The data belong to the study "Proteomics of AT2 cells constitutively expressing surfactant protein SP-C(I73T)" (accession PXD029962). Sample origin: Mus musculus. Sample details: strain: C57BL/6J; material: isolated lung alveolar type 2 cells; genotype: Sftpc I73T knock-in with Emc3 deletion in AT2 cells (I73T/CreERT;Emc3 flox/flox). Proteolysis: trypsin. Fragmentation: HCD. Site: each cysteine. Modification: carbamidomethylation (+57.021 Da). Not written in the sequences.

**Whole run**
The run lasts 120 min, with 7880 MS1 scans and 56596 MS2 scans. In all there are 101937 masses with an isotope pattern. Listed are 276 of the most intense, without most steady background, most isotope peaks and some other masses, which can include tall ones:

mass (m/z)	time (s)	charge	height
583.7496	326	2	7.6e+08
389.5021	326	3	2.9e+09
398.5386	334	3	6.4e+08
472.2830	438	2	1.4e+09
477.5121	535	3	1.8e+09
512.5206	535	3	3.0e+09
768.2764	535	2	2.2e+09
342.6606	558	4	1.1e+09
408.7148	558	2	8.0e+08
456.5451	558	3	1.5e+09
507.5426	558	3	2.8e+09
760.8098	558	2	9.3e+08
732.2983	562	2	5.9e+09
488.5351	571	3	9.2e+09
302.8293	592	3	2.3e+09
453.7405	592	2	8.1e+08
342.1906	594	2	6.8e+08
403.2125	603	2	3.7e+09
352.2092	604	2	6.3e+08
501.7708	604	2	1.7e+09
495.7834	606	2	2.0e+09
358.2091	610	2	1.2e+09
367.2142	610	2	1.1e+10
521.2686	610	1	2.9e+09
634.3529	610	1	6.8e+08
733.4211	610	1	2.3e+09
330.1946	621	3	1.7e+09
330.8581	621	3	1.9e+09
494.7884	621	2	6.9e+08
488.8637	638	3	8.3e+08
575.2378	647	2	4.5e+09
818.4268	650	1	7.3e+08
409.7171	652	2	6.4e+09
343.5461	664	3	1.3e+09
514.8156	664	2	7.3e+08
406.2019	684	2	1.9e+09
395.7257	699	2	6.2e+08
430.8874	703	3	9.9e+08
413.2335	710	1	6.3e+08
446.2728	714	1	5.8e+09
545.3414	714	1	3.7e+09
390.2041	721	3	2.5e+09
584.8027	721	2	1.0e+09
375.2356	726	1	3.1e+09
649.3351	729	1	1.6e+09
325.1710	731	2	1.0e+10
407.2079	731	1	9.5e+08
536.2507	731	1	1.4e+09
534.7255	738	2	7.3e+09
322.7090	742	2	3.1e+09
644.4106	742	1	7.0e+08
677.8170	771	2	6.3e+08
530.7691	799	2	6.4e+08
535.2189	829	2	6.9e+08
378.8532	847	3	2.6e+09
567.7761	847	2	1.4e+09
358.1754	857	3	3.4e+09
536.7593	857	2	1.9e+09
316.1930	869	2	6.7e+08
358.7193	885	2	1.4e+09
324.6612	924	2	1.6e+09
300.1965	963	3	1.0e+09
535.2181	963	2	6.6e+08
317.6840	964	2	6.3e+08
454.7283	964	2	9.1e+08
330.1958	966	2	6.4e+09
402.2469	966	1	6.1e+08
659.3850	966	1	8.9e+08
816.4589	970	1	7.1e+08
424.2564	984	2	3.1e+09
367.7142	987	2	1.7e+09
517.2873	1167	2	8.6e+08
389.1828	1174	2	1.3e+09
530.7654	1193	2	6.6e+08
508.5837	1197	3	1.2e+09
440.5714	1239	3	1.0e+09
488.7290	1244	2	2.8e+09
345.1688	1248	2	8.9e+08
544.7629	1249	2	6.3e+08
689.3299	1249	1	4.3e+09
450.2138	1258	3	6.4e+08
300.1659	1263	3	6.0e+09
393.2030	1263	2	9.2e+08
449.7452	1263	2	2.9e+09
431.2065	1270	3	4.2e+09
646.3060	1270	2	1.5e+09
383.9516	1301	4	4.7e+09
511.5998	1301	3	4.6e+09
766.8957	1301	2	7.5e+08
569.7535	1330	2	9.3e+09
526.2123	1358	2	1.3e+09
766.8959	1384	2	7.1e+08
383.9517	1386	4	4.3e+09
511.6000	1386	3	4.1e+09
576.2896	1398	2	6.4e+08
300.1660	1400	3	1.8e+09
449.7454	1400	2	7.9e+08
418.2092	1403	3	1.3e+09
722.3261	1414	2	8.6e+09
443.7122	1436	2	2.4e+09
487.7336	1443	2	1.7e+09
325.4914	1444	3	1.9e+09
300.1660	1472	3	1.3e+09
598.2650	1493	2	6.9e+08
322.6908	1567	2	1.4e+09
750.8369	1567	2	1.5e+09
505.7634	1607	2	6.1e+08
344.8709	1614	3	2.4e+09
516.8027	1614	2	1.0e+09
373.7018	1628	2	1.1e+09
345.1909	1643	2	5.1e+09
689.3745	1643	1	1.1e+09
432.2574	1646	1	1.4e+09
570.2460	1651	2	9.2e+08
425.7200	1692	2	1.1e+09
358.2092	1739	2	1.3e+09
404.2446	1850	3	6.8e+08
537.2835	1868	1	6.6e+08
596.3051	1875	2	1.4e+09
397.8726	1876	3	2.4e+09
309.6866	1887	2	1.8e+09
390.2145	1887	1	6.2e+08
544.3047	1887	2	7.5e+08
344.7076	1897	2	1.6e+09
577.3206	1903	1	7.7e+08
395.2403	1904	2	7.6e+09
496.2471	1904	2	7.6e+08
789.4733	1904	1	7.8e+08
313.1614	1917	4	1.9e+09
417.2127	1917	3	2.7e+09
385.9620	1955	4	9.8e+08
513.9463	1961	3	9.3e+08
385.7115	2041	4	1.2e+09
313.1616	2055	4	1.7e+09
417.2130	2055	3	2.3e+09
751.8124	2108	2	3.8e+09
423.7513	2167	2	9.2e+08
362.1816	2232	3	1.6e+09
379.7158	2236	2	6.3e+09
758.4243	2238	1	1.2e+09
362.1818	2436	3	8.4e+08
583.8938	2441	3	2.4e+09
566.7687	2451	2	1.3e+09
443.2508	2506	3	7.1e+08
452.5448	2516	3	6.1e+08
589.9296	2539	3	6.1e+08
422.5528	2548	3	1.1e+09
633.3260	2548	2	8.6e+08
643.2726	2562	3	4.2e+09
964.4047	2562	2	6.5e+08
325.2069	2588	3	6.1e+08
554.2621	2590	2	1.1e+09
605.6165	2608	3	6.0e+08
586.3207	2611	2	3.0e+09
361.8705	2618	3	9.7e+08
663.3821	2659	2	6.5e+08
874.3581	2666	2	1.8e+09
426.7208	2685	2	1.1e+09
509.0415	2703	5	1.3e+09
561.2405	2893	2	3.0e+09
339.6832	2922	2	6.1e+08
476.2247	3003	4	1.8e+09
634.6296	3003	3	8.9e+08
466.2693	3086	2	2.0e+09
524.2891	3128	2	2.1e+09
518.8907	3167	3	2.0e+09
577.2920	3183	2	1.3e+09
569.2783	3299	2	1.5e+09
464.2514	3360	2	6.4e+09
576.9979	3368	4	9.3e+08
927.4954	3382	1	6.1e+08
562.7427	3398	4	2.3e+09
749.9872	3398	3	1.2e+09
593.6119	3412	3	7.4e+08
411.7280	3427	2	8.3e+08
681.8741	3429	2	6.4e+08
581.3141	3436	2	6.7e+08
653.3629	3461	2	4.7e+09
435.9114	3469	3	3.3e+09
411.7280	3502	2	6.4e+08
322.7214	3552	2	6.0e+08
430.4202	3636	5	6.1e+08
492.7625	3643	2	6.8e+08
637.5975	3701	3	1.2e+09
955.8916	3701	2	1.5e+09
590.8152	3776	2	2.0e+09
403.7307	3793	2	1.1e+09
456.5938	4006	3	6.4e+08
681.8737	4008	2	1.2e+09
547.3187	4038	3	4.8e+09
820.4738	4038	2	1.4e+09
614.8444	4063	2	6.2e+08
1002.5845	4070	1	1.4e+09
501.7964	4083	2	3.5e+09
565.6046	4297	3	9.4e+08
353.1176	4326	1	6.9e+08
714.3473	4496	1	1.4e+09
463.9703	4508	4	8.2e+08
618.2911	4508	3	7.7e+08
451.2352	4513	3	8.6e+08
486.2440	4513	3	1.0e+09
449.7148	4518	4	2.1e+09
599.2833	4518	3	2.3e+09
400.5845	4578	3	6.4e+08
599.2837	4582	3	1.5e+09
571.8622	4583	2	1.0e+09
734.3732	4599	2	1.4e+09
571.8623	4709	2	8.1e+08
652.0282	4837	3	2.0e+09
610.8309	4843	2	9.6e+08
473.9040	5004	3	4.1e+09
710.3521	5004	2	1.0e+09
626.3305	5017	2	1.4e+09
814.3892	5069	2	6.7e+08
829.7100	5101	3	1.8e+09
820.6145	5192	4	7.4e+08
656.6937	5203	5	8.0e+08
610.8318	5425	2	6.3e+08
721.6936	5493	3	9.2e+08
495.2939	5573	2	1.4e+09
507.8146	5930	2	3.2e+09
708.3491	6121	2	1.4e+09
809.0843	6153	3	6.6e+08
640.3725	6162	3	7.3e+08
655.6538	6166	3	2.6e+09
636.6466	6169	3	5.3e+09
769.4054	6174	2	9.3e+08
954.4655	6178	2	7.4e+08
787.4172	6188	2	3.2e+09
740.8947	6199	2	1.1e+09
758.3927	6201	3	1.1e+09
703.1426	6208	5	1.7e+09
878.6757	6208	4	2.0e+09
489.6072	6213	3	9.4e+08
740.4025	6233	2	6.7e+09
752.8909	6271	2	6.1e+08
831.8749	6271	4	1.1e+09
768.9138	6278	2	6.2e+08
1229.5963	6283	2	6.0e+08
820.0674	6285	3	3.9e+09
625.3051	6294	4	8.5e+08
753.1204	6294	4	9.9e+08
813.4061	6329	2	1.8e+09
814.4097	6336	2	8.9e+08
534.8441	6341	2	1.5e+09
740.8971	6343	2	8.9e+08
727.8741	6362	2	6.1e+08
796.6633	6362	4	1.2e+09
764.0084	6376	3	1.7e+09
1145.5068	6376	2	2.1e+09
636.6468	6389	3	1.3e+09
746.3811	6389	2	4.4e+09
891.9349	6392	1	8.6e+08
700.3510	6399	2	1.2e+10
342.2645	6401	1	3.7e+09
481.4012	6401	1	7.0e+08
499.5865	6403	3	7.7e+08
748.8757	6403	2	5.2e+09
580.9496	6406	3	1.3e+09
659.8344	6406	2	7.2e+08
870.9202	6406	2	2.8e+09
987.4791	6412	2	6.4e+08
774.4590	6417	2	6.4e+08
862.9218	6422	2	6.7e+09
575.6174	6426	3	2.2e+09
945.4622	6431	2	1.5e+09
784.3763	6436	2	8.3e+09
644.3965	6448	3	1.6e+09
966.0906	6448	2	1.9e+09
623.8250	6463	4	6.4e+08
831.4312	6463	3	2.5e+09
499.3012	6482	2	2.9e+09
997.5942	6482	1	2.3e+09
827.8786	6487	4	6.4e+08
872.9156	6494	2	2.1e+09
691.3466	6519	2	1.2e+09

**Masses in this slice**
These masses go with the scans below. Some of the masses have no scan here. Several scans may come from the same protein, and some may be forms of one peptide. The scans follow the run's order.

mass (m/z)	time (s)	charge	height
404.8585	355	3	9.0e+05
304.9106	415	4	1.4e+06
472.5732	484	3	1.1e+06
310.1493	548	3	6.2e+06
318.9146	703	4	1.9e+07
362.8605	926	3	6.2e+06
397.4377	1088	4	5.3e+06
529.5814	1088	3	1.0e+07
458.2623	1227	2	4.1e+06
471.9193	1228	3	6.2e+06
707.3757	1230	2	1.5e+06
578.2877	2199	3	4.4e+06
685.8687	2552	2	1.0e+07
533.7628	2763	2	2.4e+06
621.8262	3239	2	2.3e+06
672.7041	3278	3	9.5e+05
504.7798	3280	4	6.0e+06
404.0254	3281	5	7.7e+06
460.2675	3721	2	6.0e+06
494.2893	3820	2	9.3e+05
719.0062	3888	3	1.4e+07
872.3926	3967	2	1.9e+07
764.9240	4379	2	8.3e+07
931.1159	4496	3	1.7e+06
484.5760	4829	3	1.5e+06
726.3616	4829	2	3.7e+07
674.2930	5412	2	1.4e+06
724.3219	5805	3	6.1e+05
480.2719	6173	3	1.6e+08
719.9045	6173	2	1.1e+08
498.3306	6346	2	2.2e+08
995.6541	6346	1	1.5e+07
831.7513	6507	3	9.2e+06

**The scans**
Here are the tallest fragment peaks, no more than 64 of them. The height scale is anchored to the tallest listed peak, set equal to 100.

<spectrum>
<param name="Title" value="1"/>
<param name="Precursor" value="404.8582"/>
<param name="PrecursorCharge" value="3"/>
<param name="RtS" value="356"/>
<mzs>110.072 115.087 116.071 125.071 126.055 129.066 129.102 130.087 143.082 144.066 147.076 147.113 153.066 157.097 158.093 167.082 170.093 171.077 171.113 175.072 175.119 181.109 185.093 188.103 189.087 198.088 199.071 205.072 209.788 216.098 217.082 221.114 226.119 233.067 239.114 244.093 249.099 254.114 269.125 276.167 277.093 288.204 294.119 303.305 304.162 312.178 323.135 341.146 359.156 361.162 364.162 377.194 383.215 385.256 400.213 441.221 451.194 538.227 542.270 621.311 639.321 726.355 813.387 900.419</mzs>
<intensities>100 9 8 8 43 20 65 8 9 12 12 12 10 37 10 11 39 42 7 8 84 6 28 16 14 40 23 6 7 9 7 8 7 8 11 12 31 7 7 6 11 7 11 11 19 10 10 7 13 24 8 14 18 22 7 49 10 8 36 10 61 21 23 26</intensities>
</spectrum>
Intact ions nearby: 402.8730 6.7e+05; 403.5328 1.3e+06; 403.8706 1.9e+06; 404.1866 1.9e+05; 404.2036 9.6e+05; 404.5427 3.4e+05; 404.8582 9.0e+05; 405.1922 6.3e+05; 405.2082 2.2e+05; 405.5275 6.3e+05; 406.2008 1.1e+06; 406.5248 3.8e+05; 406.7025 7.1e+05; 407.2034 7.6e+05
Peak annotations:
- 175.119: y1 +R
- 304.162: y2 +E
- 441.221: y3 +H
- 221.114: y3++
- 542.270: y4 +T
- 639.321: y5 +P
- 726.355: y6 +S
- 813.387: y7 +S
- 900.419: y8 +S
- 216.098: b2 +QS
- 158.093: y1-NH3
- 621.311: y5-H2O
- 198.088: b2-H2O
- 199.071: b2-NH3
- 188.103: a2
- 147.076: internal SS-CO
- 157.097: internal SP-CO
- 167.082: internal SP-H2O
- 175.072: internal SS
- 185.093: internal SP
- 239.114: internal TH
- 359.156: internal SPSS
- 110.072: imm(H)
Candidate: QSPSSSPTHER
Match probability: 99%
Source protein: Choline-phosphate cytidylyltransferase A (Pcyt1a, P49586)

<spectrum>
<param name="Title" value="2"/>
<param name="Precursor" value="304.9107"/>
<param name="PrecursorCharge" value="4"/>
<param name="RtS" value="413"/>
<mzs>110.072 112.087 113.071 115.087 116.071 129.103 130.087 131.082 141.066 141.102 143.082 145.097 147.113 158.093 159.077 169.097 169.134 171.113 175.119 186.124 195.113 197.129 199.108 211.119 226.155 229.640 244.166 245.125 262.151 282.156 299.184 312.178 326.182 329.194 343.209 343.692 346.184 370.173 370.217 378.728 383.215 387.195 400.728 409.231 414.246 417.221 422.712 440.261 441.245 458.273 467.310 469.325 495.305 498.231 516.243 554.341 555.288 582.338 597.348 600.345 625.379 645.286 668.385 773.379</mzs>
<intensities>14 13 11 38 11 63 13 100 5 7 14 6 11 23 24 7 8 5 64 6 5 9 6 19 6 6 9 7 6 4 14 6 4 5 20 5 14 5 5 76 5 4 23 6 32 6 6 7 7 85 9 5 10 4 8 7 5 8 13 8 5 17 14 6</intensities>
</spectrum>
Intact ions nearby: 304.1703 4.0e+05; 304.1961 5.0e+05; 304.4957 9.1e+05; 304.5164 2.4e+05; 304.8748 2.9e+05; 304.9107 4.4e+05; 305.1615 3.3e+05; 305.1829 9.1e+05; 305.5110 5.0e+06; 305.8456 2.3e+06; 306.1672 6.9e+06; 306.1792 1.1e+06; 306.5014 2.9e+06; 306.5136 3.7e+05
Peak annotations:
- 175.119: y1 +R
- 186.124: y3++ +VP
- 458.273: y4 +S
- 229.640: y4++
- 197.129: b2 +VP
- 158.093: y1-NH3
- 440.261: y4-H2O
- 441.245: y4-NH3
- 555.288: y5-H2O
- 169.134: a2
- 112.087: imm(R-NH3)
Candidate: VPSSSSVDSVPR
Match probability: 90%
Source protein: Enhancer of polycomb homolog 1 (Epc1, Q8C9X6)

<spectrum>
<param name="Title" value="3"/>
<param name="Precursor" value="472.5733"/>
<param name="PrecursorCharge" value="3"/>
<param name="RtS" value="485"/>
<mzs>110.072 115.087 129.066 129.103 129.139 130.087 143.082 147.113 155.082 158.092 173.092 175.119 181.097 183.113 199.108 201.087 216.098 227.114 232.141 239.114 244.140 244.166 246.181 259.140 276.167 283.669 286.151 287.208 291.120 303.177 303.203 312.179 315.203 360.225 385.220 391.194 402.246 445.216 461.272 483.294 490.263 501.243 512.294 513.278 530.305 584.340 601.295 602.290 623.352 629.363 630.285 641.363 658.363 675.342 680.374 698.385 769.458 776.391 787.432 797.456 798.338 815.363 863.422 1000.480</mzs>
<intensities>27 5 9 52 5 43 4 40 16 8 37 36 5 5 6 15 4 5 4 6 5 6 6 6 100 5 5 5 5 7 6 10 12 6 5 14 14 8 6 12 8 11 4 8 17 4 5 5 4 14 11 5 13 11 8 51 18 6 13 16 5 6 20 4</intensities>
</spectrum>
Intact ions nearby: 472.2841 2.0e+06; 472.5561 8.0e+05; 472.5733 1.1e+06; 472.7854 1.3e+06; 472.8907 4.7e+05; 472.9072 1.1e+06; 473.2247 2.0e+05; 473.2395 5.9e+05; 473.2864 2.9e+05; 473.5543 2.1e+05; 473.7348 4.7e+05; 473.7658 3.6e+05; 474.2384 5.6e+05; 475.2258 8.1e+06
Peak annotations:
- 175.119: y1 +R
- 303.177: y2 +Q
- 402.246: y3 +V
- 530.305: y4 +Q
- 658.363: y6 +GA
- 244.140: b2 +SR
- 501.243: b4 +QE
- 630.285: b5 +E
- 815.363: b7 +QG
- 158.092: y1-NH3
- 286.151: y2-NH3
- 385.220: y3-NH3
- 512.294: y4-H2O
- 513.278: y4-NH3
- 227.114: b2-NH3
- 798.338: b7-NH3
- 602.290: a5
Candidate: SRQEEQGAQVQR
Match probability: 99%
Source protein: Calcium-binding and coiled-coil domain-containing protein 1 (Calcoco1, Q8CGU1)

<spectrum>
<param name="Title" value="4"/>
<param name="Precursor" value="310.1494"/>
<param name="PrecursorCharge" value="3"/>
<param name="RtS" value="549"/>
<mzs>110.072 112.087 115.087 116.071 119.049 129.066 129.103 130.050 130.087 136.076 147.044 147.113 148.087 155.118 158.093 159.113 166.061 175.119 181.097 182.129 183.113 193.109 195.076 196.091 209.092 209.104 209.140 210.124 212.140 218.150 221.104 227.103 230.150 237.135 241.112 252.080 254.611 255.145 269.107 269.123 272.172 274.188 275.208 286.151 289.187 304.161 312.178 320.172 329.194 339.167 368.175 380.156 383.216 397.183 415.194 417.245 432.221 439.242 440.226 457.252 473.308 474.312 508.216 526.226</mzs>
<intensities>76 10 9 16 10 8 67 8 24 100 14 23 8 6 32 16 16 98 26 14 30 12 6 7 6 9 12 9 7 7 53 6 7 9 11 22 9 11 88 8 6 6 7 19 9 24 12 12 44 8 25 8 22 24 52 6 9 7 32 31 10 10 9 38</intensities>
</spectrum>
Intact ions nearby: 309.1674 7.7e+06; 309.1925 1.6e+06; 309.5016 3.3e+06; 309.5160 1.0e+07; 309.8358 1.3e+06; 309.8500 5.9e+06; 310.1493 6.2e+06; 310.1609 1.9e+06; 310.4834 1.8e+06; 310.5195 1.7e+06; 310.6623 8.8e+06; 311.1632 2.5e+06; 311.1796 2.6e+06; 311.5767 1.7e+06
Peak annotations:
- 175.119: y1 +R
- 304.161: y2 +E
- 432.221: y3 +Q
- 269.107: b2 +MH
- 368.175: b3 +V
- 158.093: y1-NH3
- 286.151: y2-H2O
- 415.194: y3-NH3
- 241.112: a2
- 110.072: imm(H)
- 112.087: imm(R-NH3)
Candidate: MHVEQER
Match probability: 95%
Source protein: Scaffold attachment factor B1 (Safb, D3YXK2)

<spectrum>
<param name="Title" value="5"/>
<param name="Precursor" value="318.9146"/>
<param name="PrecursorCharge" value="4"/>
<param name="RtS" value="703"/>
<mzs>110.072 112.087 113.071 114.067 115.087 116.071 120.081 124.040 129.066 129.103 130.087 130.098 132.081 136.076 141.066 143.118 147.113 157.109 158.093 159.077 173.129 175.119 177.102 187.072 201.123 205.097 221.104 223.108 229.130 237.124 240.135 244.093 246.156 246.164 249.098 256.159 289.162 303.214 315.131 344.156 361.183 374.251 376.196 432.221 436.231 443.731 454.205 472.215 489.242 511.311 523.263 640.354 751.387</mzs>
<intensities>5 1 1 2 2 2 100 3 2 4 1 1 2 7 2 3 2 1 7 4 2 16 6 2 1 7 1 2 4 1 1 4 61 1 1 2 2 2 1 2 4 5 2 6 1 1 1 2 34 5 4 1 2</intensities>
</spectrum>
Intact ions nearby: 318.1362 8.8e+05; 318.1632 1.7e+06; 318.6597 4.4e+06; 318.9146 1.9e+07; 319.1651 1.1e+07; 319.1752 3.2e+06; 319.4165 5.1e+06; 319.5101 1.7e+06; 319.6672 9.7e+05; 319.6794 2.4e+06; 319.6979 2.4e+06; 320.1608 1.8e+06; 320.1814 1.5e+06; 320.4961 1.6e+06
Peak annotations:
- 175.119: y1 +R
- 303.214: y2 +K
- 374.251: y3 +A
- 511.311: y4 +H
- 256.159: y4++
- 640.354: y5 +E
- 443.731: y7++ +YT[Dehydrated]
- 187.072: b2 +DA
- 157.109: y1-H2O
- 158.093: y1-NH3
- 159.077: a2
- 110.072: imm(H)
- 112.087: imm(R-NH3)
- 136.076: imm(Y)
Candidate: DAVTYT[Dehydrated]EHAKR
Match probability: 75%
Runners-up: DAVT[Dehydrated]YTEHAKR, probability 5%
Too few site-determining ions to place the modification firmly.
Source protein: Histone H4 (H4c1, P62806), if the peptide is right

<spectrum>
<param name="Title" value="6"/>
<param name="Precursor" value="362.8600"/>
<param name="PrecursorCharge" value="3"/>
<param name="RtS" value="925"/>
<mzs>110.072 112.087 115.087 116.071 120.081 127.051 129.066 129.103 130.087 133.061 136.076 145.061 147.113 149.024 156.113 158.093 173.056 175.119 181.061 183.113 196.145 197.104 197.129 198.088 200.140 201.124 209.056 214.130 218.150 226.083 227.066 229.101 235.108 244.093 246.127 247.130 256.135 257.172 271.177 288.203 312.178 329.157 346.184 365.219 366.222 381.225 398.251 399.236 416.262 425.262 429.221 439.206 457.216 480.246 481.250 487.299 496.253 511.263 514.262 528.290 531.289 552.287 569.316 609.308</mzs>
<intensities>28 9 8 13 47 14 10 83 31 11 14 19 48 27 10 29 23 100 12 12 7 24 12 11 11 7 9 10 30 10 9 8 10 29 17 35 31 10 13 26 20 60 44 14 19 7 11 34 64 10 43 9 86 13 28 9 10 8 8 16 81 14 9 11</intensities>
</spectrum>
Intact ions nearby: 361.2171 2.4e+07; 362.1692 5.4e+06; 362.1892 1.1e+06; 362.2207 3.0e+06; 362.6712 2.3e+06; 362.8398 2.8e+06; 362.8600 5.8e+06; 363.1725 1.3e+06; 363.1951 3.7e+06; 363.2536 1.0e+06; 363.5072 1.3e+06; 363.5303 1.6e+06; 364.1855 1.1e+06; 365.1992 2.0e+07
Peak annotations:
- 175.119: y1 +R
- 288.203: y2 +L
- 416.262: y3 +Q
- 531.289: y4 +D
- 214.130: b2 +GR
- 329.157: b3 +D
- 457.216: b4 +Q
- 158.093: y1-NH3
- 271.177: y2-NH3
- 398.251: y3-H2O
- 399.236: y3-NH3
- 514.262: y4-NH3
- 197.104: b2-NH3
- 439.206: b4-H2O
- 429.221: a4
- 112.087: imm(R-NH3)
Candidate: GRDQVDQLR
Match probability: 99%
Source protein: Cingulin (Cgn, P59242)

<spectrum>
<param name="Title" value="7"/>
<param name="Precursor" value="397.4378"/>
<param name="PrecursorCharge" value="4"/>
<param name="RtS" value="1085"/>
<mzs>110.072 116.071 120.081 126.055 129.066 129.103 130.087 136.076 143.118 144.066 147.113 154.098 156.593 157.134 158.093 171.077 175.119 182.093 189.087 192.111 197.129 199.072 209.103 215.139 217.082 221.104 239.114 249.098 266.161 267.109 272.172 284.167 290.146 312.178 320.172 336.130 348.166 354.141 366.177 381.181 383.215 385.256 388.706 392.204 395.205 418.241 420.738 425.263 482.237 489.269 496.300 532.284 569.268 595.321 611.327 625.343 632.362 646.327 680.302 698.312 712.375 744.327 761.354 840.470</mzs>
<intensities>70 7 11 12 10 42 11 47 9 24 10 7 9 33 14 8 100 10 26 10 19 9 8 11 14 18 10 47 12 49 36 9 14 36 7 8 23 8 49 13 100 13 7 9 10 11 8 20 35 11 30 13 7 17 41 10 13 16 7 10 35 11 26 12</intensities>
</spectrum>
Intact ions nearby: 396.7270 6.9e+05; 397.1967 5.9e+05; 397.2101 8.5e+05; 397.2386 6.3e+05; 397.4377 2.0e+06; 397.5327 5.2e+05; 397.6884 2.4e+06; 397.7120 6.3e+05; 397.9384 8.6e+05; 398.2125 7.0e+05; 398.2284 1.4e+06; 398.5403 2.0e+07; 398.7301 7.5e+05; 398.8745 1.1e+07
Peak annotations:
- 175.119: y1 +R
- 290.146: y2 +D
- 418.241: y3 +K
- 532.284: y4 +N
- 646.327: y5 +N
- 761.354: y6 +D
- 381.181: y6++
- 267.109: b2 +EH
- 366.177: b3 +V
- 158.093: y1-NH3
- 744.327: y6-NH3
- 249.098: b2-H2O
- 348.166: b3-H2O
- 239.114: a2
- 110.072: imm(H)
Candidate: EHVMSEIDNNKDR
Match probability: 99%
Source protein: Nucleobindin-2 (Nucb2, P81117)

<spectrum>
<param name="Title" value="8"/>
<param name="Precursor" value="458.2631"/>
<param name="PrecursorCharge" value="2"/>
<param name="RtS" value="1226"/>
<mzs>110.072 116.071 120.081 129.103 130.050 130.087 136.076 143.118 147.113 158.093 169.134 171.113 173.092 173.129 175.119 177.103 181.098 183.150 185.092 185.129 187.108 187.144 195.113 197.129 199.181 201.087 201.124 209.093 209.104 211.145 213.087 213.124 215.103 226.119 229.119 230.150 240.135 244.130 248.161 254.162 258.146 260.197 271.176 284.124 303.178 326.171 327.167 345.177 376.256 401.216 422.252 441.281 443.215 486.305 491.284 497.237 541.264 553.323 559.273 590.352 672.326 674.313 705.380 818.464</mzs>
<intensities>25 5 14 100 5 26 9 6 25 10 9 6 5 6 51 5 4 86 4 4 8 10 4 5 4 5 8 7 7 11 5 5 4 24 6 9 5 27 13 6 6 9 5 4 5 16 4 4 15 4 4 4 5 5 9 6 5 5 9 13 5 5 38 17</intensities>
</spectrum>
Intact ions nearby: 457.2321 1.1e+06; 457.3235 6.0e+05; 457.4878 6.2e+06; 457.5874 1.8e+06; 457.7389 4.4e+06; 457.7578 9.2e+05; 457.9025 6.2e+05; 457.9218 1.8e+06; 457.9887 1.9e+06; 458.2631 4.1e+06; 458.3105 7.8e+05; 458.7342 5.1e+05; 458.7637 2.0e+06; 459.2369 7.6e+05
Peak annotations:
- 147.113: y1 +K
- 248.161: y2 +T
- 376.256: y3 +K
- 491.284: y4 +D
- 590.352: y5 +V
- 705.380: y6 +D
- 818.464: y7 +I
- 211.145: b2 +PI
- 326.171: b3 +D
- 129.103: y1-H2O
- 130.087: y1-NH3
- 230.150: y2-H2O
- 183.150: a2
- 327.167: internal DKT-H2O
- 345.177: internal DKT
- 443.215: internal IDVD
Candidate: PIDVDKTK
Match probability: 99%
Source protein: Nucleobindin-2 (Nucb2, P81117)

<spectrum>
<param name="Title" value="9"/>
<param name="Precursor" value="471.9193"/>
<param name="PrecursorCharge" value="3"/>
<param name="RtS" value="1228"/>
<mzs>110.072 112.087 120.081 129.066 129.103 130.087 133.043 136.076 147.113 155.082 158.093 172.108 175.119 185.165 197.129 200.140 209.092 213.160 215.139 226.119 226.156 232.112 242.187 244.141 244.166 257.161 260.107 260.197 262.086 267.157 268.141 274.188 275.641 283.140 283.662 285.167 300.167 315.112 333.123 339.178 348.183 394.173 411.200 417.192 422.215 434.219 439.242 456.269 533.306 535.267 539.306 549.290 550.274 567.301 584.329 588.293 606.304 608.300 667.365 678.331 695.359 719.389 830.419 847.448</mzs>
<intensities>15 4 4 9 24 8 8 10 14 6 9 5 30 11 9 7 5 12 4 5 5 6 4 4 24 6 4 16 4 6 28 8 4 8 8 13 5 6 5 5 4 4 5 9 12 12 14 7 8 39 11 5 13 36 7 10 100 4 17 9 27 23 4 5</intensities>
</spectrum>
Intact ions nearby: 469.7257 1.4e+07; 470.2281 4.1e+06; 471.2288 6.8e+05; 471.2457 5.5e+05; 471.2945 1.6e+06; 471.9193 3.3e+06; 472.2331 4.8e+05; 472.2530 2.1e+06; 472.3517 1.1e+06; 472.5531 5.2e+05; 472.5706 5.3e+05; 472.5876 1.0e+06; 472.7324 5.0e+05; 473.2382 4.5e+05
Peak annotations:
- 175.119: y1 +R
- 274.188: y2 +V
- 434.219: y3 +C
- 535.267: y4 +T
- 606.304: y5 +A
- 719.389: y6 +I
- 847.448: y7 +Q
- 285.167: b2 +QR
- 439.242: b4 +PG
- 567.301: b5 +Q
- 695.359: b6 +Q
- 348.183: b6++
- 158.093: y1-NH3
- 257.161: y2-NH3
- 417.192: y3-NH3
- 588.293: y5-H2O
- 830.419: y7-NH3
- 267.157: b2-H2O
- 422.215: b4-NH3
- 549.290: b5-H2O
- 550.274: b5-NH3
- 275.641: b5-NH3++
- 678.331: b6-NH3
- 339.178: b6-H2O++
- 539.306: a5
- 667.365: a6
- 155.082: internal PG
- 232.112: internal CV-CO
- 260.107: internal CV
- 262.086: internal TC
- 283.140: internal PGQ
- 315.112: internal ATC-H2O
- 333.123: internal ATC
- 411.200: internal PGQQ
- 112.087: imm(R-NH3)
- 133.043: imm(C(cam))
Candidate: QRPGQQIATCVR
Match probability: 99%
Source protein: Cold shock domain-containing protein E1 (Csde1, Q91W50)

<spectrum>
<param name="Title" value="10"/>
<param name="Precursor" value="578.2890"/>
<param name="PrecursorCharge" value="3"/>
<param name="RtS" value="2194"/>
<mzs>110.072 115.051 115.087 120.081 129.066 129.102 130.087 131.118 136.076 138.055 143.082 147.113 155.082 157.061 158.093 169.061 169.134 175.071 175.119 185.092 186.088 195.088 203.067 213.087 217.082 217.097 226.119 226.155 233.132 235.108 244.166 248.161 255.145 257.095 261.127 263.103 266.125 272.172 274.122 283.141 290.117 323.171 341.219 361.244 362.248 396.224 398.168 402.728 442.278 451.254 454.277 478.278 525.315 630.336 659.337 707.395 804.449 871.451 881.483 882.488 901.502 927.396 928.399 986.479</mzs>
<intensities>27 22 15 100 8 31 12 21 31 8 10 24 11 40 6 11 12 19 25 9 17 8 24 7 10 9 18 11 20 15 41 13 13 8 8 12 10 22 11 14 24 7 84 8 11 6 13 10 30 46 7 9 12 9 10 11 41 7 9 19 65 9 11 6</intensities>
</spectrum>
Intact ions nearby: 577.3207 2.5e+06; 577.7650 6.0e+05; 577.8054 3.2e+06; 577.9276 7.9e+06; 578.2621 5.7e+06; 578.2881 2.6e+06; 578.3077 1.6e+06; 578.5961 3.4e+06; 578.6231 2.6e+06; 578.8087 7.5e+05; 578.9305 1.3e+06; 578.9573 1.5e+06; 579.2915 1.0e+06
Peak annotations:
- 175.119: y1 +R
- 272.172: y2 +P
- 442.278: y4 +GL
- 707.395: y6 +QH
- 804.449: y7 +P
- 402.728: y7++
- 901.502: y8 +P
- 451.254: y8++
- 143.082: b2 +AA
- 290.117: b3 +M[Oxidation]
- 158.093: y1-NH3
- 255.145: y2-NH3
- 226.119: b3-CH4SO
- 396.224: b5-CH4SO
- 115.087: a2
- 323.171: internal PPQ
- 630.336: internal PPQHGL
- 110.072: imm(H)
Candidate: AAM[Oxidation]LGQEDPPQHGLPR
Match probability: 99%
Source protein: Fatty acid synthase (Fasn, P19096)

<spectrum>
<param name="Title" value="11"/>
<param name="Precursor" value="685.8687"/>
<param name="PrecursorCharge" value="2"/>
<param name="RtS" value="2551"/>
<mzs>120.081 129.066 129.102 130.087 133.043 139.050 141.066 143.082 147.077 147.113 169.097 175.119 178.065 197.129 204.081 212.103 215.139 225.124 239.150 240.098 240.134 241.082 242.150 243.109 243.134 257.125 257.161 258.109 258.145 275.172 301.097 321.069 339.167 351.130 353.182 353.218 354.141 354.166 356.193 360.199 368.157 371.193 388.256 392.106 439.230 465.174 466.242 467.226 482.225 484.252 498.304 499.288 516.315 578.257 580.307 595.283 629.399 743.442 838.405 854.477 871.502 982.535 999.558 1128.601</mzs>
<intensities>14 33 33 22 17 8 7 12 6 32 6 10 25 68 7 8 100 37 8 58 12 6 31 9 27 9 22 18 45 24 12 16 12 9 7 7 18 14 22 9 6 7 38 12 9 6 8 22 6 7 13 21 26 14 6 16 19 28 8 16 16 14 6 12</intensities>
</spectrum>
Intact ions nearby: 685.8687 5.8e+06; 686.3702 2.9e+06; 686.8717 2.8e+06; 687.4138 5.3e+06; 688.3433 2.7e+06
Peak annotations:
- 147.113: y1 +K
- 275.172: y2 +Q
- 388.256: y3 +L
- 516.315: y4 +Q
- 629.399: y5 +L
- 743.442: y6 +N
- 871.502: y7 +Q
- 999.558: y8 +Q
- 1128.601: y9 +E
- 243.134: b2 +EL
- 129.102: y1-H2O
- 130.087: y1-NH3
- 257.161: y2-H2O
- 258.145: y2-NH3
- 498.304: y4-H2O
- 499.288: y4-NH3
- 854.477: y7-NH3
- 982.535: y8-NH3
- 225.124: b2-H2O
- 354.166: b3-H2O
- 482.225: b4-H2O
- 215.139: a2
- 240.098: internal EQ-H2O
- 242.150: internal LQ
- 243.109: internal QN
- 257.125: internal QQ
- 258.109: internal EQ
- 353.182: internal LEQ-H2O
- 356.193: internal QNL
- 371.193: internal LEQ
- 484.252: internal QQNL
Candidate: ELEQQNLQLQK
Match probability: 99%
Source protein: Cingulin (Cgn, P59242)

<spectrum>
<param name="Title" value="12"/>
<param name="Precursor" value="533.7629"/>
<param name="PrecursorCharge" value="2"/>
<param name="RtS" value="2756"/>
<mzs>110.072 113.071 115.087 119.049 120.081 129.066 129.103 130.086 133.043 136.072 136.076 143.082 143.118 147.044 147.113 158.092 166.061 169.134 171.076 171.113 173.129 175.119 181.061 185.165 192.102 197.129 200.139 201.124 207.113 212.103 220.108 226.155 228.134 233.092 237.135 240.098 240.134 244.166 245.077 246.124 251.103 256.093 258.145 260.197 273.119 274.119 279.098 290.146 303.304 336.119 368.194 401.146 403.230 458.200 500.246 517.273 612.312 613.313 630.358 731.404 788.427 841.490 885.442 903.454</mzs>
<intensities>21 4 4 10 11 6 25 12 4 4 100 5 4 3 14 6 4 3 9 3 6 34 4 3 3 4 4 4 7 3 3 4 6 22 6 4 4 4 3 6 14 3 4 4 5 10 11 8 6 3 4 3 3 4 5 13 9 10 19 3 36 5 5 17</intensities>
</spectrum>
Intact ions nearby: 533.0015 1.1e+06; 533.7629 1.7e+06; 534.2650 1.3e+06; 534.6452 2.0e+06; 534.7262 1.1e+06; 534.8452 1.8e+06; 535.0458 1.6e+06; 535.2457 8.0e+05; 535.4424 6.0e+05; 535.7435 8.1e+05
Peak annotations:
- 175.119: y1 +R
- 290.146: y2 +D
- 403.230: y3 +L
- 517.273: y4 +N
- 630.358: y5 +L
- 731.404: y6 +T
- 788.427: y7 +G
- 903.454: y8 +N[Deamidated]
- 279.098: b2 +YN[Deamidated]
- 336.119: b3 +G
- 158.092: y1-NH3
- 273.119: y2-NH3
- 500.246: y4-NH3
- 885.442: y8-H2O
- 251.103: a2
- 200.139: internal LN-CO
- 228.134: internal LN
- 136.076: imm(Y)
Candidate: YN[Deamidated]GTLNLDR
Match probability: 99%
Source protein: Fatty acid synthase (Fasn, P19096)

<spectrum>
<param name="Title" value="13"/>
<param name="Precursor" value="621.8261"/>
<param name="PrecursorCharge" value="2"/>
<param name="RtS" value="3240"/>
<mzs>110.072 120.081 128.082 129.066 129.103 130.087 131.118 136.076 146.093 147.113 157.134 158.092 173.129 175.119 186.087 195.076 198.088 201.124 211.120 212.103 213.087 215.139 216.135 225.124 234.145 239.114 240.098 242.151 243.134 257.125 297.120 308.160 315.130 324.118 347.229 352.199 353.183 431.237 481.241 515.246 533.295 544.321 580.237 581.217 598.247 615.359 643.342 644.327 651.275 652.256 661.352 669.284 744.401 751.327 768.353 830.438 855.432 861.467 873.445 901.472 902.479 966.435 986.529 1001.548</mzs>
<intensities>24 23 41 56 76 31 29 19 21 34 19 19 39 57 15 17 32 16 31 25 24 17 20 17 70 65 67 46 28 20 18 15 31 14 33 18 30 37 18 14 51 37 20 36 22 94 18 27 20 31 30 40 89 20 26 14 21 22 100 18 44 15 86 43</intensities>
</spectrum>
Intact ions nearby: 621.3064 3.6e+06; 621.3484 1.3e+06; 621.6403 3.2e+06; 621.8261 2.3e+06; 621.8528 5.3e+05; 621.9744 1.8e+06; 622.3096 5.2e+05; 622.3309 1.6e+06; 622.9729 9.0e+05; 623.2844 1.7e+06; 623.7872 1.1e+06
Peak annotations:
- 175.119: y1 +R
- 431.237: y4 +NAA
- 544.321: y5 +L
- 615.359: y6 +A
- 744.401: y7 +E
- 873.445: y8 +E
- 986.529: y9 +L
- 257.125: b2 +QQ
- 158.092: y1-NH3
- 855.432: y8-H2O
- 239.114: b2-H2O
- 240.098: b2-NH3
- 352.199: b3-H2O
- 353.183: b3-NH3
- 481.241: b4-H2O
Candidate: QQLEEALNAAR
Match probability: 99%
Source protein: a variant or close relative of Cingulin (Cgn, P59242)

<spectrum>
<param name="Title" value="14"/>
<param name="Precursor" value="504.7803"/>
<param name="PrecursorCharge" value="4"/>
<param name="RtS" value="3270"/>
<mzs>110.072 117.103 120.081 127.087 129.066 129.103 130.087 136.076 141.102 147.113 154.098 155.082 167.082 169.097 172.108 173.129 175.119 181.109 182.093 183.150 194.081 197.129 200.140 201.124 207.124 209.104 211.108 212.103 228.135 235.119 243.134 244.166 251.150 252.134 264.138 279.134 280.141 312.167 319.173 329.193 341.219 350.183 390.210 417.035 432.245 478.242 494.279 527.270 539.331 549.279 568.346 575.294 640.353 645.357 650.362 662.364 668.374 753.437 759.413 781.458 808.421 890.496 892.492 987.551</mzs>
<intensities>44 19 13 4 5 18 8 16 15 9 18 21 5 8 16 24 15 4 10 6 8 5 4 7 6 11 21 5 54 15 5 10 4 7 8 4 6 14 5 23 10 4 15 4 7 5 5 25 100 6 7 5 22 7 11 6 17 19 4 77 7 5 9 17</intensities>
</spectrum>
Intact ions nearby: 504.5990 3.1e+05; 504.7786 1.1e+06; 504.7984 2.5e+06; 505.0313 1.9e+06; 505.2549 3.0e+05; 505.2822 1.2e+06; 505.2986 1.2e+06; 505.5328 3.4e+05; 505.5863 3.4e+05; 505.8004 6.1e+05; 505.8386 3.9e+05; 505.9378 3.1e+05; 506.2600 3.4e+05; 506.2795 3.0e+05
Peak annotations:
- 175.119: y1 +R
- 319.173: y3 +SG
- 390.210: y4 +A
- 527.270: y5 +H
- 264.138: y5++
- 640.353: y6 +L
- 753.437: y7 +L
- 890.496: y8 +H
- 987.551: y9 +P
- 494.279: y9++
- 312.167: y6-NH3++
- 182.093: b2-H2O
- 350.183: b4-H2O
- 172.108: a2
- 280.141: internal AHA
- 478.242: internal PTAHA
- 549.279: internal PTAHAA
- 575.294: internal PAPTAH
- 110.072: imm(H)
Candidate: QAPAPTAHAALPHLLHASGR
Match probability: 90%
Source protein: Fatty acid synthase (Fasn, P19096)

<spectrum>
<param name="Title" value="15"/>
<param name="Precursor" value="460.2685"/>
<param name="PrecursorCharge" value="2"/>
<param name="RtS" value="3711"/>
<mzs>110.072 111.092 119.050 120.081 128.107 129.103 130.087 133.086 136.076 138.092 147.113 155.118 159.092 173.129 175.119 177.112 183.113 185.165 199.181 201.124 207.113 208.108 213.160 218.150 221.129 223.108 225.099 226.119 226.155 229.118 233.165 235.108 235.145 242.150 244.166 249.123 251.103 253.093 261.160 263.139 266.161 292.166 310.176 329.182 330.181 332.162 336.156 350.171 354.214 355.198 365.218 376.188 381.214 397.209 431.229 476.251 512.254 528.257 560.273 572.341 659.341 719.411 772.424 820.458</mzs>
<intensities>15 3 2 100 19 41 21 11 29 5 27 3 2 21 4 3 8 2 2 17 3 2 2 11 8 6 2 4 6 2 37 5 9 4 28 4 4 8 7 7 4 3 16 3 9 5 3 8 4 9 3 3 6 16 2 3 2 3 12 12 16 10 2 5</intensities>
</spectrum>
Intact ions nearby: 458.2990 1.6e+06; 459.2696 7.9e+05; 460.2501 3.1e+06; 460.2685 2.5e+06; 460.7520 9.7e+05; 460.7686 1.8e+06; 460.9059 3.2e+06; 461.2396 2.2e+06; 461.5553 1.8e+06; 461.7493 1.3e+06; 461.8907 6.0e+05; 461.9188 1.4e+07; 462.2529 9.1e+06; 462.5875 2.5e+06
Peak annotations:
- 147.113: y1 +K
- 244.166: y2 +P
- 572.341: y5 +SLQ
- 719.411: y6 +F
- 820.458: y7 +T
- 201.124: b2 +VT
- 129.103: y1-H2O
- 130.087: y1-NH3
- 226.155: y2-H2O
- 354.214: y3-H2O
- 355.198: y3-NH3
- 183.113: b2-H2O
- 330.181: b3-H2O
- 659.341: b6-NH3
- 173.129: a2
- 207.113: internal FS-CO
- 221.129: internal TF-CO
- 226.119: internal QP
- 235.108: internal FS
- 242.150: internal LQ
- 249.123: internal TF
- 329.182: internal SLQ
- 336.156: internal TFS
- 476.251: internal FSLQ
- 120.081: imm(F)
Candidate: VTFSLQPK
Match probability: 99%
Source protein: von Willebrand factor A domain-containing protein 5A (Vwa5a, Q99KC8)

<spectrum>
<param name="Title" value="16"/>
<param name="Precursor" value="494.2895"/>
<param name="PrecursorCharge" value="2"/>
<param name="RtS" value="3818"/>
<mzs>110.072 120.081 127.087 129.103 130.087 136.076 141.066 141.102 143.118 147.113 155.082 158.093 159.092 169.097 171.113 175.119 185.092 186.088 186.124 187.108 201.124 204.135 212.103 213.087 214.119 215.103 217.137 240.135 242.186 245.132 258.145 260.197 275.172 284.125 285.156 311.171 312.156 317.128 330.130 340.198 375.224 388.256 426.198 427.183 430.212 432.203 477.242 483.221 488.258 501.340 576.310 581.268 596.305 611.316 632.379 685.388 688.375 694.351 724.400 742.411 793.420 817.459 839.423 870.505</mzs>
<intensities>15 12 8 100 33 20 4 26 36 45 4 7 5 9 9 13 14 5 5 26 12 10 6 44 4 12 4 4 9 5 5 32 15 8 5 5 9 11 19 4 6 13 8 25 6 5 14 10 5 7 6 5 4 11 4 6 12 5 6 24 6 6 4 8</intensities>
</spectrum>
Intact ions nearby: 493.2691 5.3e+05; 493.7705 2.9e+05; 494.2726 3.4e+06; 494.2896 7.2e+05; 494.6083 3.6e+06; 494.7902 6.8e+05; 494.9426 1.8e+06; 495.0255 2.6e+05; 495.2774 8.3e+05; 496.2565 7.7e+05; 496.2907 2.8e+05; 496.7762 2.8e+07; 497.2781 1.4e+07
Peak annotations:
- 147.113: y1 +K
- 204.135: y2 +G
- 275.172: y3 +A
- 388.256: y4 +L
- 501.340: y5 +I
- 632.379: y6 +M
- 817.459: y8 +NA
- 171.113: b2 +AV
- 285.156: b3 +N
- 129.103: y1-H2O
- 130.087: y1-NH3
- 186.124: y2-H2O
- 187.108: y2-NH3
- 258.145: y3-NH3
- 143.118: a2
- 317.128: internal NAM
- 430.212: internal NAMI
Candidate: AVNAMILAGK
Match probability: 99%
Source protein: BAR/IMD domain-containing adapter protein 2-like 1 (Baiap2l1, Q9DBJ3)

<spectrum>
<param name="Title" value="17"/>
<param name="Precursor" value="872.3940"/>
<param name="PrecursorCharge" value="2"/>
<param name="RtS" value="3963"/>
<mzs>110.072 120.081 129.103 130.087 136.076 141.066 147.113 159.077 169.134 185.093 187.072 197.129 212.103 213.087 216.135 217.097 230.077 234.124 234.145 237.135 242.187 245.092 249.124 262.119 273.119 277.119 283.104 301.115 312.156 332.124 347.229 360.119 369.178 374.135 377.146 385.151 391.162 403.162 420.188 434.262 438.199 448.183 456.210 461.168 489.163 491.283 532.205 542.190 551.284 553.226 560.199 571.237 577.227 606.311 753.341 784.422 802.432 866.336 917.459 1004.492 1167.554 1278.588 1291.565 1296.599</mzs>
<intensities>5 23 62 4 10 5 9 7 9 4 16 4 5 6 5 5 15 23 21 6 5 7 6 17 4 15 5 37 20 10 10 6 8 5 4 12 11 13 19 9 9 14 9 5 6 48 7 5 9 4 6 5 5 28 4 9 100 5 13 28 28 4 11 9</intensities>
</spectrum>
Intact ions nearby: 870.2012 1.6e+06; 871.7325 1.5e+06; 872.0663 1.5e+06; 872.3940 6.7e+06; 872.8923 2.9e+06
Peak annotations:
- 147.113: y1 +K
- 234.145: y2 +S
- 347.229: y3 +I
- 434.262: y4 +S
- 491.283: y5 +G
- 606.311: y6 +D
- 802.432: y8 +PV
- 917.459: y9 +D
- 1004.492: y10 +S
- 1167.554: y11 +Y
- 1296.599: y12 +E
- 187.072: b2 +AD
- 301.115: b3 +N
- 448.183: b4 +F
- 577.227: b5 +E
- 129.103: y1-H2O
- 130.087: y1-NH3
- 216.135: y2-H2O
- 784.422: y8-H2O
- 1278.588: y12-H2O
- 283.104: b3-H2O
- 560.199: b5-NH3
- 159.077: a2
- 273.119: a3
- 420.188: a4
- 169.134: internal PV-CO
- 185.093: internal DP-CO
- 197.129: internal PV
- 213.087: internal DP
- 230.077: internal DN
- 234.124: internal NF-CO
- 249.124: internal FE-CO
- 262.119: internal NF
- 277.119: internal FE
- 312.156: internal DPV
- 369.178: internal PVDG
- 377.146: internal DNF
- 391.162: internal NFE
- 456.210: internal PVDGS
- 120.081: imm(F)
- 136.076: imm(Y)
Candidate: ADNFEYSDPVDGSISK
Match probability: 99%
Source protein: Phosphoglucomutase-1 (Pgm1, Q9D0F9)

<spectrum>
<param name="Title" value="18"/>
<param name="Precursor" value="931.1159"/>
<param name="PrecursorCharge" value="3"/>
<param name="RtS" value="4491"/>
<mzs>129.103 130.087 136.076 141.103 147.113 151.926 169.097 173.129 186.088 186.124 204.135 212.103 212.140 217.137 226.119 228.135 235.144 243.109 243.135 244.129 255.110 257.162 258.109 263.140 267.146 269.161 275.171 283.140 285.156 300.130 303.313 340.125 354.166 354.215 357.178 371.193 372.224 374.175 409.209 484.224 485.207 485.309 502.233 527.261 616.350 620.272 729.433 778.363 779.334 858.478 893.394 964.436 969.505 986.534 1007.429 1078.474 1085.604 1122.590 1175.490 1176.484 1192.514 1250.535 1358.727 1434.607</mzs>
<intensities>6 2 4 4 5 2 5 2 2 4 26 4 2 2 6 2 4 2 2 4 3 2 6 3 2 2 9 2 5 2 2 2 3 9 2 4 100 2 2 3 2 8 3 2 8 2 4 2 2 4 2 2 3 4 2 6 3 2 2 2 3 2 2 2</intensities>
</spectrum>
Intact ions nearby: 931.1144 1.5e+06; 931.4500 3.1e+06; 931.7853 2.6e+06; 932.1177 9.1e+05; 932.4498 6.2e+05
Peak annotations:
- 147.113: y1 +K
- 204.135: y2 +G
- 275.171: y3 +A
- 372.224: y4 +P
- 485.309: y5 +I
- 616.350: y6 +M
- 729.433: y7 +I
- 858.478: y8 +E
- 986.534: y9 +Q
- 1085.604: y10 +V
- 212.103: b3 +GGP
- 778.363: b8
- 893.394: b9 +D
- 1007.429: b10 +N
- 1078.474: b11 +A
- 1192.514: b12 +N
- 1434.607: b15 +GGQ
- 129.103: y1-H2O
- 130.087: y1-NH3
- 186.124: y2-H2O
- 257.162: y3-H2O
- 354.215: y4-H2O
- 969.505: y9-NH3
- 1175.490: b12-NH3
- 141.103: internal PA-CO
- 169.097: internal PA
- 186.088: internal GQ
- 226.119: internal PAG
- 228.135: internal VQ
- 243.109: internal QN
- 243.135: internal EI
- 258.109: internal QE
- 283.140: internal PGQ
- 300.130: internal NAN
- 357.178: internal VQE
- 371.193: internal QEI
- 374.175: internal EIM
- 502.233: internal QEIM
- 527.261: internal PPGQF
- 1176.484: b12-NH3 13C
Candidate: GGPPGQFHDNANGGQNGTVQEIMIPAGK
Match probability: 99%
Source protein: Far upstream element-binding protein 2 (Khsrp, Q3U0V1)

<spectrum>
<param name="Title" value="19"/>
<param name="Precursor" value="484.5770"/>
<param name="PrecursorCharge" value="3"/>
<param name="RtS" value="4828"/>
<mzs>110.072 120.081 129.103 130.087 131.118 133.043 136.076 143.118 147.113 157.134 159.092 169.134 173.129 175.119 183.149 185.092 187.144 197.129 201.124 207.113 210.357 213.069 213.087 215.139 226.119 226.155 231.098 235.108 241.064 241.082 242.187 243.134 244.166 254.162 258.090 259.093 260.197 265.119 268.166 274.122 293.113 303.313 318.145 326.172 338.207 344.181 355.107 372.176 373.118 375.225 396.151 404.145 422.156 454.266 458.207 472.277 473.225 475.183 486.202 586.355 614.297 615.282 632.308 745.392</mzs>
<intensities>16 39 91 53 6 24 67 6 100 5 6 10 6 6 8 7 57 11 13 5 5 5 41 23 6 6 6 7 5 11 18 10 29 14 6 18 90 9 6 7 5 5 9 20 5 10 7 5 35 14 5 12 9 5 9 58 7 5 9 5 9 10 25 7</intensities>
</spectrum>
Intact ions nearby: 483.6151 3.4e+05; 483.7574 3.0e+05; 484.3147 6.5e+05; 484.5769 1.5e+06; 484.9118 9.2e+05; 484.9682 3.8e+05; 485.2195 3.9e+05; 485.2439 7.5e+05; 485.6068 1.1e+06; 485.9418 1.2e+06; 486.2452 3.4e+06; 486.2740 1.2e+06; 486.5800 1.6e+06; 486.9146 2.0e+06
Peak annotations:
- 147.113: y1 +K
- 260.197: y2 +L
- 375.225: y3 +D
- 472.277: y4 +P
- 632.308: y5 +C
- 745.392: y6 +I
- 215.139: b2 +TI
- 344.181: b3 +E
- 473.225: b4 +E
- 129.103: y1-H2O
- 130.087: y1-NH3
- 242.187: y2-H2O
- 454.266: y4-H2O
- 614.297: y5-H2O
- 615.282: y5-NH3
- 197.129: b2-H2O
- 326.172: b3-H2O
- 187.144: a2
- 185.092: internal PD-CO
- 207.113: internal YA-CO
- 213.087: internal PD
- 231.098: internal EE-CO
- 235.108: internal YA
- 241.082: internal EE-H2O
- 243.134: internal IE
- 258.090: internal CP
- 259.093: internal EE
- 265.119: internal EY-CO
- 274.122: internal IC
- 293.113: internal EY
- 372.176: internal IEE
- 373.118: internal CPD
- 404.145: internal EEY-H2O
- 422.156: internal EEY
- 486.202: internal ICPD
- 133.043: imm(C(cam))
- 136.076: imm(Y)
Candidate: TIEEYAICPDLK
Match probability: 99%
Source protein: Phosphoglucomutase-1 (Pgm1, Q9D0F9)

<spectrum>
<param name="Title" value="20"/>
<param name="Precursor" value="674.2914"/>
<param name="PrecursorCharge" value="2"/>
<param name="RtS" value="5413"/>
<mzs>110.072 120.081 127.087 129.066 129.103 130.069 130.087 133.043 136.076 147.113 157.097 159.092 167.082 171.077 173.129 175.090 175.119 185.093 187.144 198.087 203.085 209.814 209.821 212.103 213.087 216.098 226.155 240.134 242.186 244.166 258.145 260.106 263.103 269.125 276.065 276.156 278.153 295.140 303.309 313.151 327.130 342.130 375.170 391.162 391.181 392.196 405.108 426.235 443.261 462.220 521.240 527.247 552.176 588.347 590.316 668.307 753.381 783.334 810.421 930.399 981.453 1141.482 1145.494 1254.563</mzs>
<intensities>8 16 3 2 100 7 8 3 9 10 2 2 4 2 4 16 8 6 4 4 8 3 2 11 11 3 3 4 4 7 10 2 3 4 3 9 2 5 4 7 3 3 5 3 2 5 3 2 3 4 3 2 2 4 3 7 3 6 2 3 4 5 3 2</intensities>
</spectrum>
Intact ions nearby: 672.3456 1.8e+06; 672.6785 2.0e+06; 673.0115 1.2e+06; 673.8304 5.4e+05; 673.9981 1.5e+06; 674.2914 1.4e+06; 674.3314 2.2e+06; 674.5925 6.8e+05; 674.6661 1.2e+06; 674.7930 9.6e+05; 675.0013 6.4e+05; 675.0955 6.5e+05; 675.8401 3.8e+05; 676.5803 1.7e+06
Peak annotations:
- 147.113: y1 +K
- 278.153: y2 +M
- 392.196: y3 +N
- 521.240: y4 +E
- 668.307: y5 +F
- 783.334: y6 +D
- 930.399: y7 +F
- 1145.494: y10 +GSA
- 203.085: b2 +MA
- 260.106: b3 +G
- 129.103: y1-H2O
- 130.087: y1-NH3
- 375.170: y3-NH3
- 175.090: a2
- 198.087: internal AGS-H2O
- 216.098: internal AGS
- 391.162: internal FEN
- 120.081: imm(F)
Candidate: MAGSAFDFENMK
Match probability: 99%
Source protein: Rab GDP dissociation inhibitor alpha (Gdi1, P50396)

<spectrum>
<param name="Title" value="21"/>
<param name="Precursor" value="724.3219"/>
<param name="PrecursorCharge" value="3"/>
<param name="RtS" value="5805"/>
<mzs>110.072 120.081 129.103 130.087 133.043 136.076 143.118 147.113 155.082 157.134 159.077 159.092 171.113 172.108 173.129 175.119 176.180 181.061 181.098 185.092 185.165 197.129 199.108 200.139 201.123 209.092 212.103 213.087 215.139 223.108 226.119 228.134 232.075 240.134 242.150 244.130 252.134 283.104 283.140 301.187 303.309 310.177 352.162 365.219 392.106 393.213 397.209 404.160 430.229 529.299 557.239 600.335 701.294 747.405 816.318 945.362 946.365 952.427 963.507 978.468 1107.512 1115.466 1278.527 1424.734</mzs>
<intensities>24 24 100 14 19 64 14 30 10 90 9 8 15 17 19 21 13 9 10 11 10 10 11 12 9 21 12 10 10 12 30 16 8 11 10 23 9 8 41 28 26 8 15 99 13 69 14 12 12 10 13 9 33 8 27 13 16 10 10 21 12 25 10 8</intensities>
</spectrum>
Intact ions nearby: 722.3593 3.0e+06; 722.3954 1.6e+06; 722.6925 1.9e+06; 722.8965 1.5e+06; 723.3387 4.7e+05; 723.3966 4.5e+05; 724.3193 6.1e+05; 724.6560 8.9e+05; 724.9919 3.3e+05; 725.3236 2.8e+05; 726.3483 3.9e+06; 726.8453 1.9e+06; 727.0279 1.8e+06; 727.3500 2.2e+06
Peak annotations:
- 147.113: y1 +K
- 310.177: y2 +Y
- 397.209: y3 +S
- 199.108: y3++
- 557.239: y4 +C
- 701.294: y6 +GS
- 816.318: y7 +D
- 945.362: y8 +E
- 1115.466: y10 +GL
- 1278.527: y11 +Y
- 209.092: b2 +[Gln->pyro-Glu]-QP
- 393.213: b4 +AI
- 129.103: y1-H2O
- 130.087: y1-NH3
- 181.098: a2
- 252.134: a3
- 365.219: a4
- 283.140: internal PGQ
- 133.043: imm(C(cam))
- 136.076: imm(Y)
Candidate: [Gln->pyro-Glu]-QPAIMPGQSYGLEDGSCSYK
Match probability: 99%
Source protein: Heterogeneous nuclear ribonucleoprotein L (Hnrnpl, Q8R081)

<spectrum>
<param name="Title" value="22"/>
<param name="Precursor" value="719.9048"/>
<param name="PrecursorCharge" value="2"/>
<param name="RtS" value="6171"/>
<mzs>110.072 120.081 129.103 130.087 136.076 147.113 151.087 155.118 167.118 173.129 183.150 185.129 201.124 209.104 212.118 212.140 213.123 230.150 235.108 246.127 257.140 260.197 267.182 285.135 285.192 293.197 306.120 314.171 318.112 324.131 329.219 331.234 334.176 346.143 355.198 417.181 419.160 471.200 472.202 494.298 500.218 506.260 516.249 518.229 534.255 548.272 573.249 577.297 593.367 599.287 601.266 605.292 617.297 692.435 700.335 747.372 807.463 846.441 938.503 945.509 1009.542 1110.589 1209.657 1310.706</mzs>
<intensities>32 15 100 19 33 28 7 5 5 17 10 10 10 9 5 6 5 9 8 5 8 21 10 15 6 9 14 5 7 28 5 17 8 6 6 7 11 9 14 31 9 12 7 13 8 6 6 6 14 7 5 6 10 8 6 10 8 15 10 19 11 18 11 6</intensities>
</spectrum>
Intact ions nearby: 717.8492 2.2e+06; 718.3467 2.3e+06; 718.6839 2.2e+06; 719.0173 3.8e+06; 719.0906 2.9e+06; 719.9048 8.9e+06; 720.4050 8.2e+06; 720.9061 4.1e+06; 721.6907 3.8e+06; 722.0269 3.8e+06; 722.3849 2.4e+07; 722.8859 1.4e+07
Peak annotations:
- 147.113: y1 +K
- 260.197: y2 +L
- 331.234: y3 +A
- 494.298: y4 +Y
- 593.367: y5 +V
- 692.435: y6 +V
- 807.463: y7 +D
- 938.503: y8 +M
- 1009.542: y9 +A
- 1110.589: y10 +T
- 1209.657: y11 +V
- 1310.706: y12 +T
- 230.150: b2 +KT
- 329.219: b3 +V
- 747.372: b7
- 846.441: b8 +V
- 945.509: b9 +V
- 129.103: y1-H2O
- 130.087: y1-NH3
- 212.140: b2-H2O
- 213.123: b2-NH3
- 314.171: internal DVV
- 318.112: internal AMD
- 334.176: internal VYA
- 346.143: internal MDV
- 417.181: internal AMDV
- 419.160: internal TAMD
- 136.076: imm(Y)
Candidate: KTVTAMDVVYALK
Match probability: 99%
Source protein: Histone H4 (H4c1, P62806)

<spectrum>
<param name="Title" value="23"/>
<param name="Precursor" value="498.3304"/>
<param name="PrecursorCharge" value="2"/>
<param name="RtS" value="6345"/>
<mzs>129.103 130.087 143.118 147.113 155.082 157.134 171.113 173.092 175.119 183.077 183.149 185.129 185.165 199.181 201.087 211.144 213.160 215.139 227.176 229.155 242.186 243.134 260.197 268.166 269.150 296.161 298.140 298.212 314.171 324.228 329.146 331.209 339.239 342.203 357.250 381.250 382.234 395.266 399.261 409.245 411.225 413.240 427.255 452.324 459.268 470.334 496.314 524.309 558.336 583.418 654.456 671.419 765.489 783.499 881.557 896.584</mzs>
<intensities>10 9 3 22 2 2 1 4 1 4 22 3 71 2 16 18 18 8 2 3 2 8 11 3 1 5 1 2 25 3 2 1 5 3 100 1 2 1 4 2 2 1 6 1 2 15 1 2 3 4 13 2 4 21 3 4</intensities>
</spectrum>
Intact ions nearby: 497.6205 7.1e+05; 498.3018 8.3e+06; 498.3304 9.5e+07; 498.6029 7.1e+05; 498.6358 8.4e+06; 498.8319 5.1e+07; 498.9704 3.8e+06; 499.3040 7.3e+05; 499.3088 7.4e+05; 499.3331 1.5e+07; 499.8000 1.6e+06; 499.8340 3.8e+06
Peak annotations:
- 147.113: y1 +K
- 260.197: y2 +L
- 357.250: y3 +P
- 470.334: y4 +L
- 583.418: y5 +L
- 654.456: y6 +A
- 783.499: y7 +E
- 896.584: y8 +L
- 213.160: b2 +VL
- 342.203: b3 +E
- 413.240: b4 +A
- 129.103: y1-H2O
- 130.087: y1-NH3
- 242.186: y2-H2O
- 339.239: y3-H2O
- 452.324: y4-H2O
- 765.489: y7-H2O
- 185.165: a2
- 157.134: internal AL-CO
- 173.092: internal EA-CO
- 183.077: internal EA-H2O
- 183.149: internal LP-CO
- 185.129: internal AL
- 199.181: internal LL-CO
- 201.087: internal EA
- 211.144: internal LP
- 215.139: internal LE-CO
- 227.176: internal LL
- 243.134: internal LE
- 296.161: internal LEA-H2O
- 298.212: internal ALL
- 314.171: internal LEA
- 324.228: internal LLP
- 395.266: internal ALLP
- 427.255: internal LEAL
Candidate: VLEALLPLK
Match probability: 99%
Source protein: Fatty acid synthase (Fasn, P19096)

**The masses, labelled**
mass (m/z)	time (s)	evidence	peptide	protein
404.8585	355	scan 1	QSPSSSPTHER	Pcyt1a
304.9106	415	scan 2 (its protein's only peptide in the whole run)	VPSSSSVDSVPR	Epc1 (rests on one peptide)
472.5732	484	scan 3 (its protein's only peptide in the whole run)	SRQEEQGAQVQR	Calcoco1 (rests on one peptide)
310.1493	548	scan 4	MHVEQER	Safb
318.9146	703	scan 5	DAVTYT[Dehydrated]EHAKR (uncertain)	H4c1, if the peptide is right
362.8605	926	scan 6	GRDQVDQLR	Cgn
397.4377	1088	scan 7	EHVMSEIDNNKDR	Nucb2
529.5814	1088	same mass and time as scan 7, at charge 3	EHVMSEIDNNKDR	Nucb2
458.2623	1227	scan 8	PIDVDKTK	Nucb2
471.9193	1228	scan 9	QRPGQQIATCVR	Csde1
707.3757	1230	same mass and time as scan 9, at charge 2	QRPGQQIATCVR	Csde1
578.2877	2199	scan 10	AAM[Oxidation]LGQEDPPQHGLPR	Fasn
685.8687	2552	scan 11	ELEQQNLQLQK	Cgn
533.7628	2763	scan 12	YN[Deamidated]GTLNLDR	Fasn
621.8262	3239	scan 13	QQLEEALNAAR	a variant or close relative of Cgn
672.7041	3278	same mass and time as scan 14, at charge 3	QAPAPTAHAALPHLLHASGR	Fasn
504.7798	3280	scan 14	QAPAPTAHAALPHLLHASGR	Fasn
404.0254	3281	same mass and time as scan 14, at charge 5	QAPAPTAHAALPHLLHASGR	Fasn
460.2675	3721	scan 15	VTFSLQPK	Vwa5a
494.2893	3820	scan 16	AVNAMILAGK	Baiap2l1
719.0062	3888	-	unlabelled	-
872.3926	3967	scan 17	ADNFEYSDPVDGSISK	Pgm1
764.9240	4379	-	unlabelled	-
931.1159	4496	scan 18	GGPPGQFHDNANGGQNGTVQEIMIPAGK	Khsrp
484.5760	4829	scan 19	TIEEYAICPDLK	Pgm1
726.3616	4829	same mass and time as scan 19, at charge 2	TIEEYAICPDLK	Pgm1
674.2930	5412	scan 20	MAGSAFDFENMK	Gdi1
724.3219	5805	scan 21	[Gln->pyro-Glu]-QPAIMPGQSYGLEDGSCSYK	Hnrnpl
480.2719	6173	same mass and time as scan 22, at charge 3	KTVTAMDVVYALK	H4c1
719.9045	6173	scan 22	KTVTAMDVVYALK	H4c1
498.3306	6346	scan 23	VLEALLPLK	Fasn
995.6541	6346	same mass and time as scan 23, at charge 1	VLEALLPLK	Fasn
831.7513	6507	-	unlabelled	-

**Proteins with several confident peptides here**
- Scans 6, 11 and 13: 3 peptides of Cingulin (Cgn, P59242) or of its close relatives.
- Scans 7 and 8: 2 peptides of Nucleobindin-2 (Nucb2, P81117). These scans cover residues 26-33 and 299-311 of its 420 residues.
- Scans 10, 12, 14 and 23: 4 peptides of Fatty acid synthase (Fasn, P19096). These scans cover residues 410-429, 1160-1175, 1989-1997 and 2376-2384 of its 2504 residues.
- Scans 17 and 19: 2 peptides of Phosphoglucomutase-1 (Pgm1, Q9D0F9). These scans cover residues 153-164 and 471-486 of its 562 residues.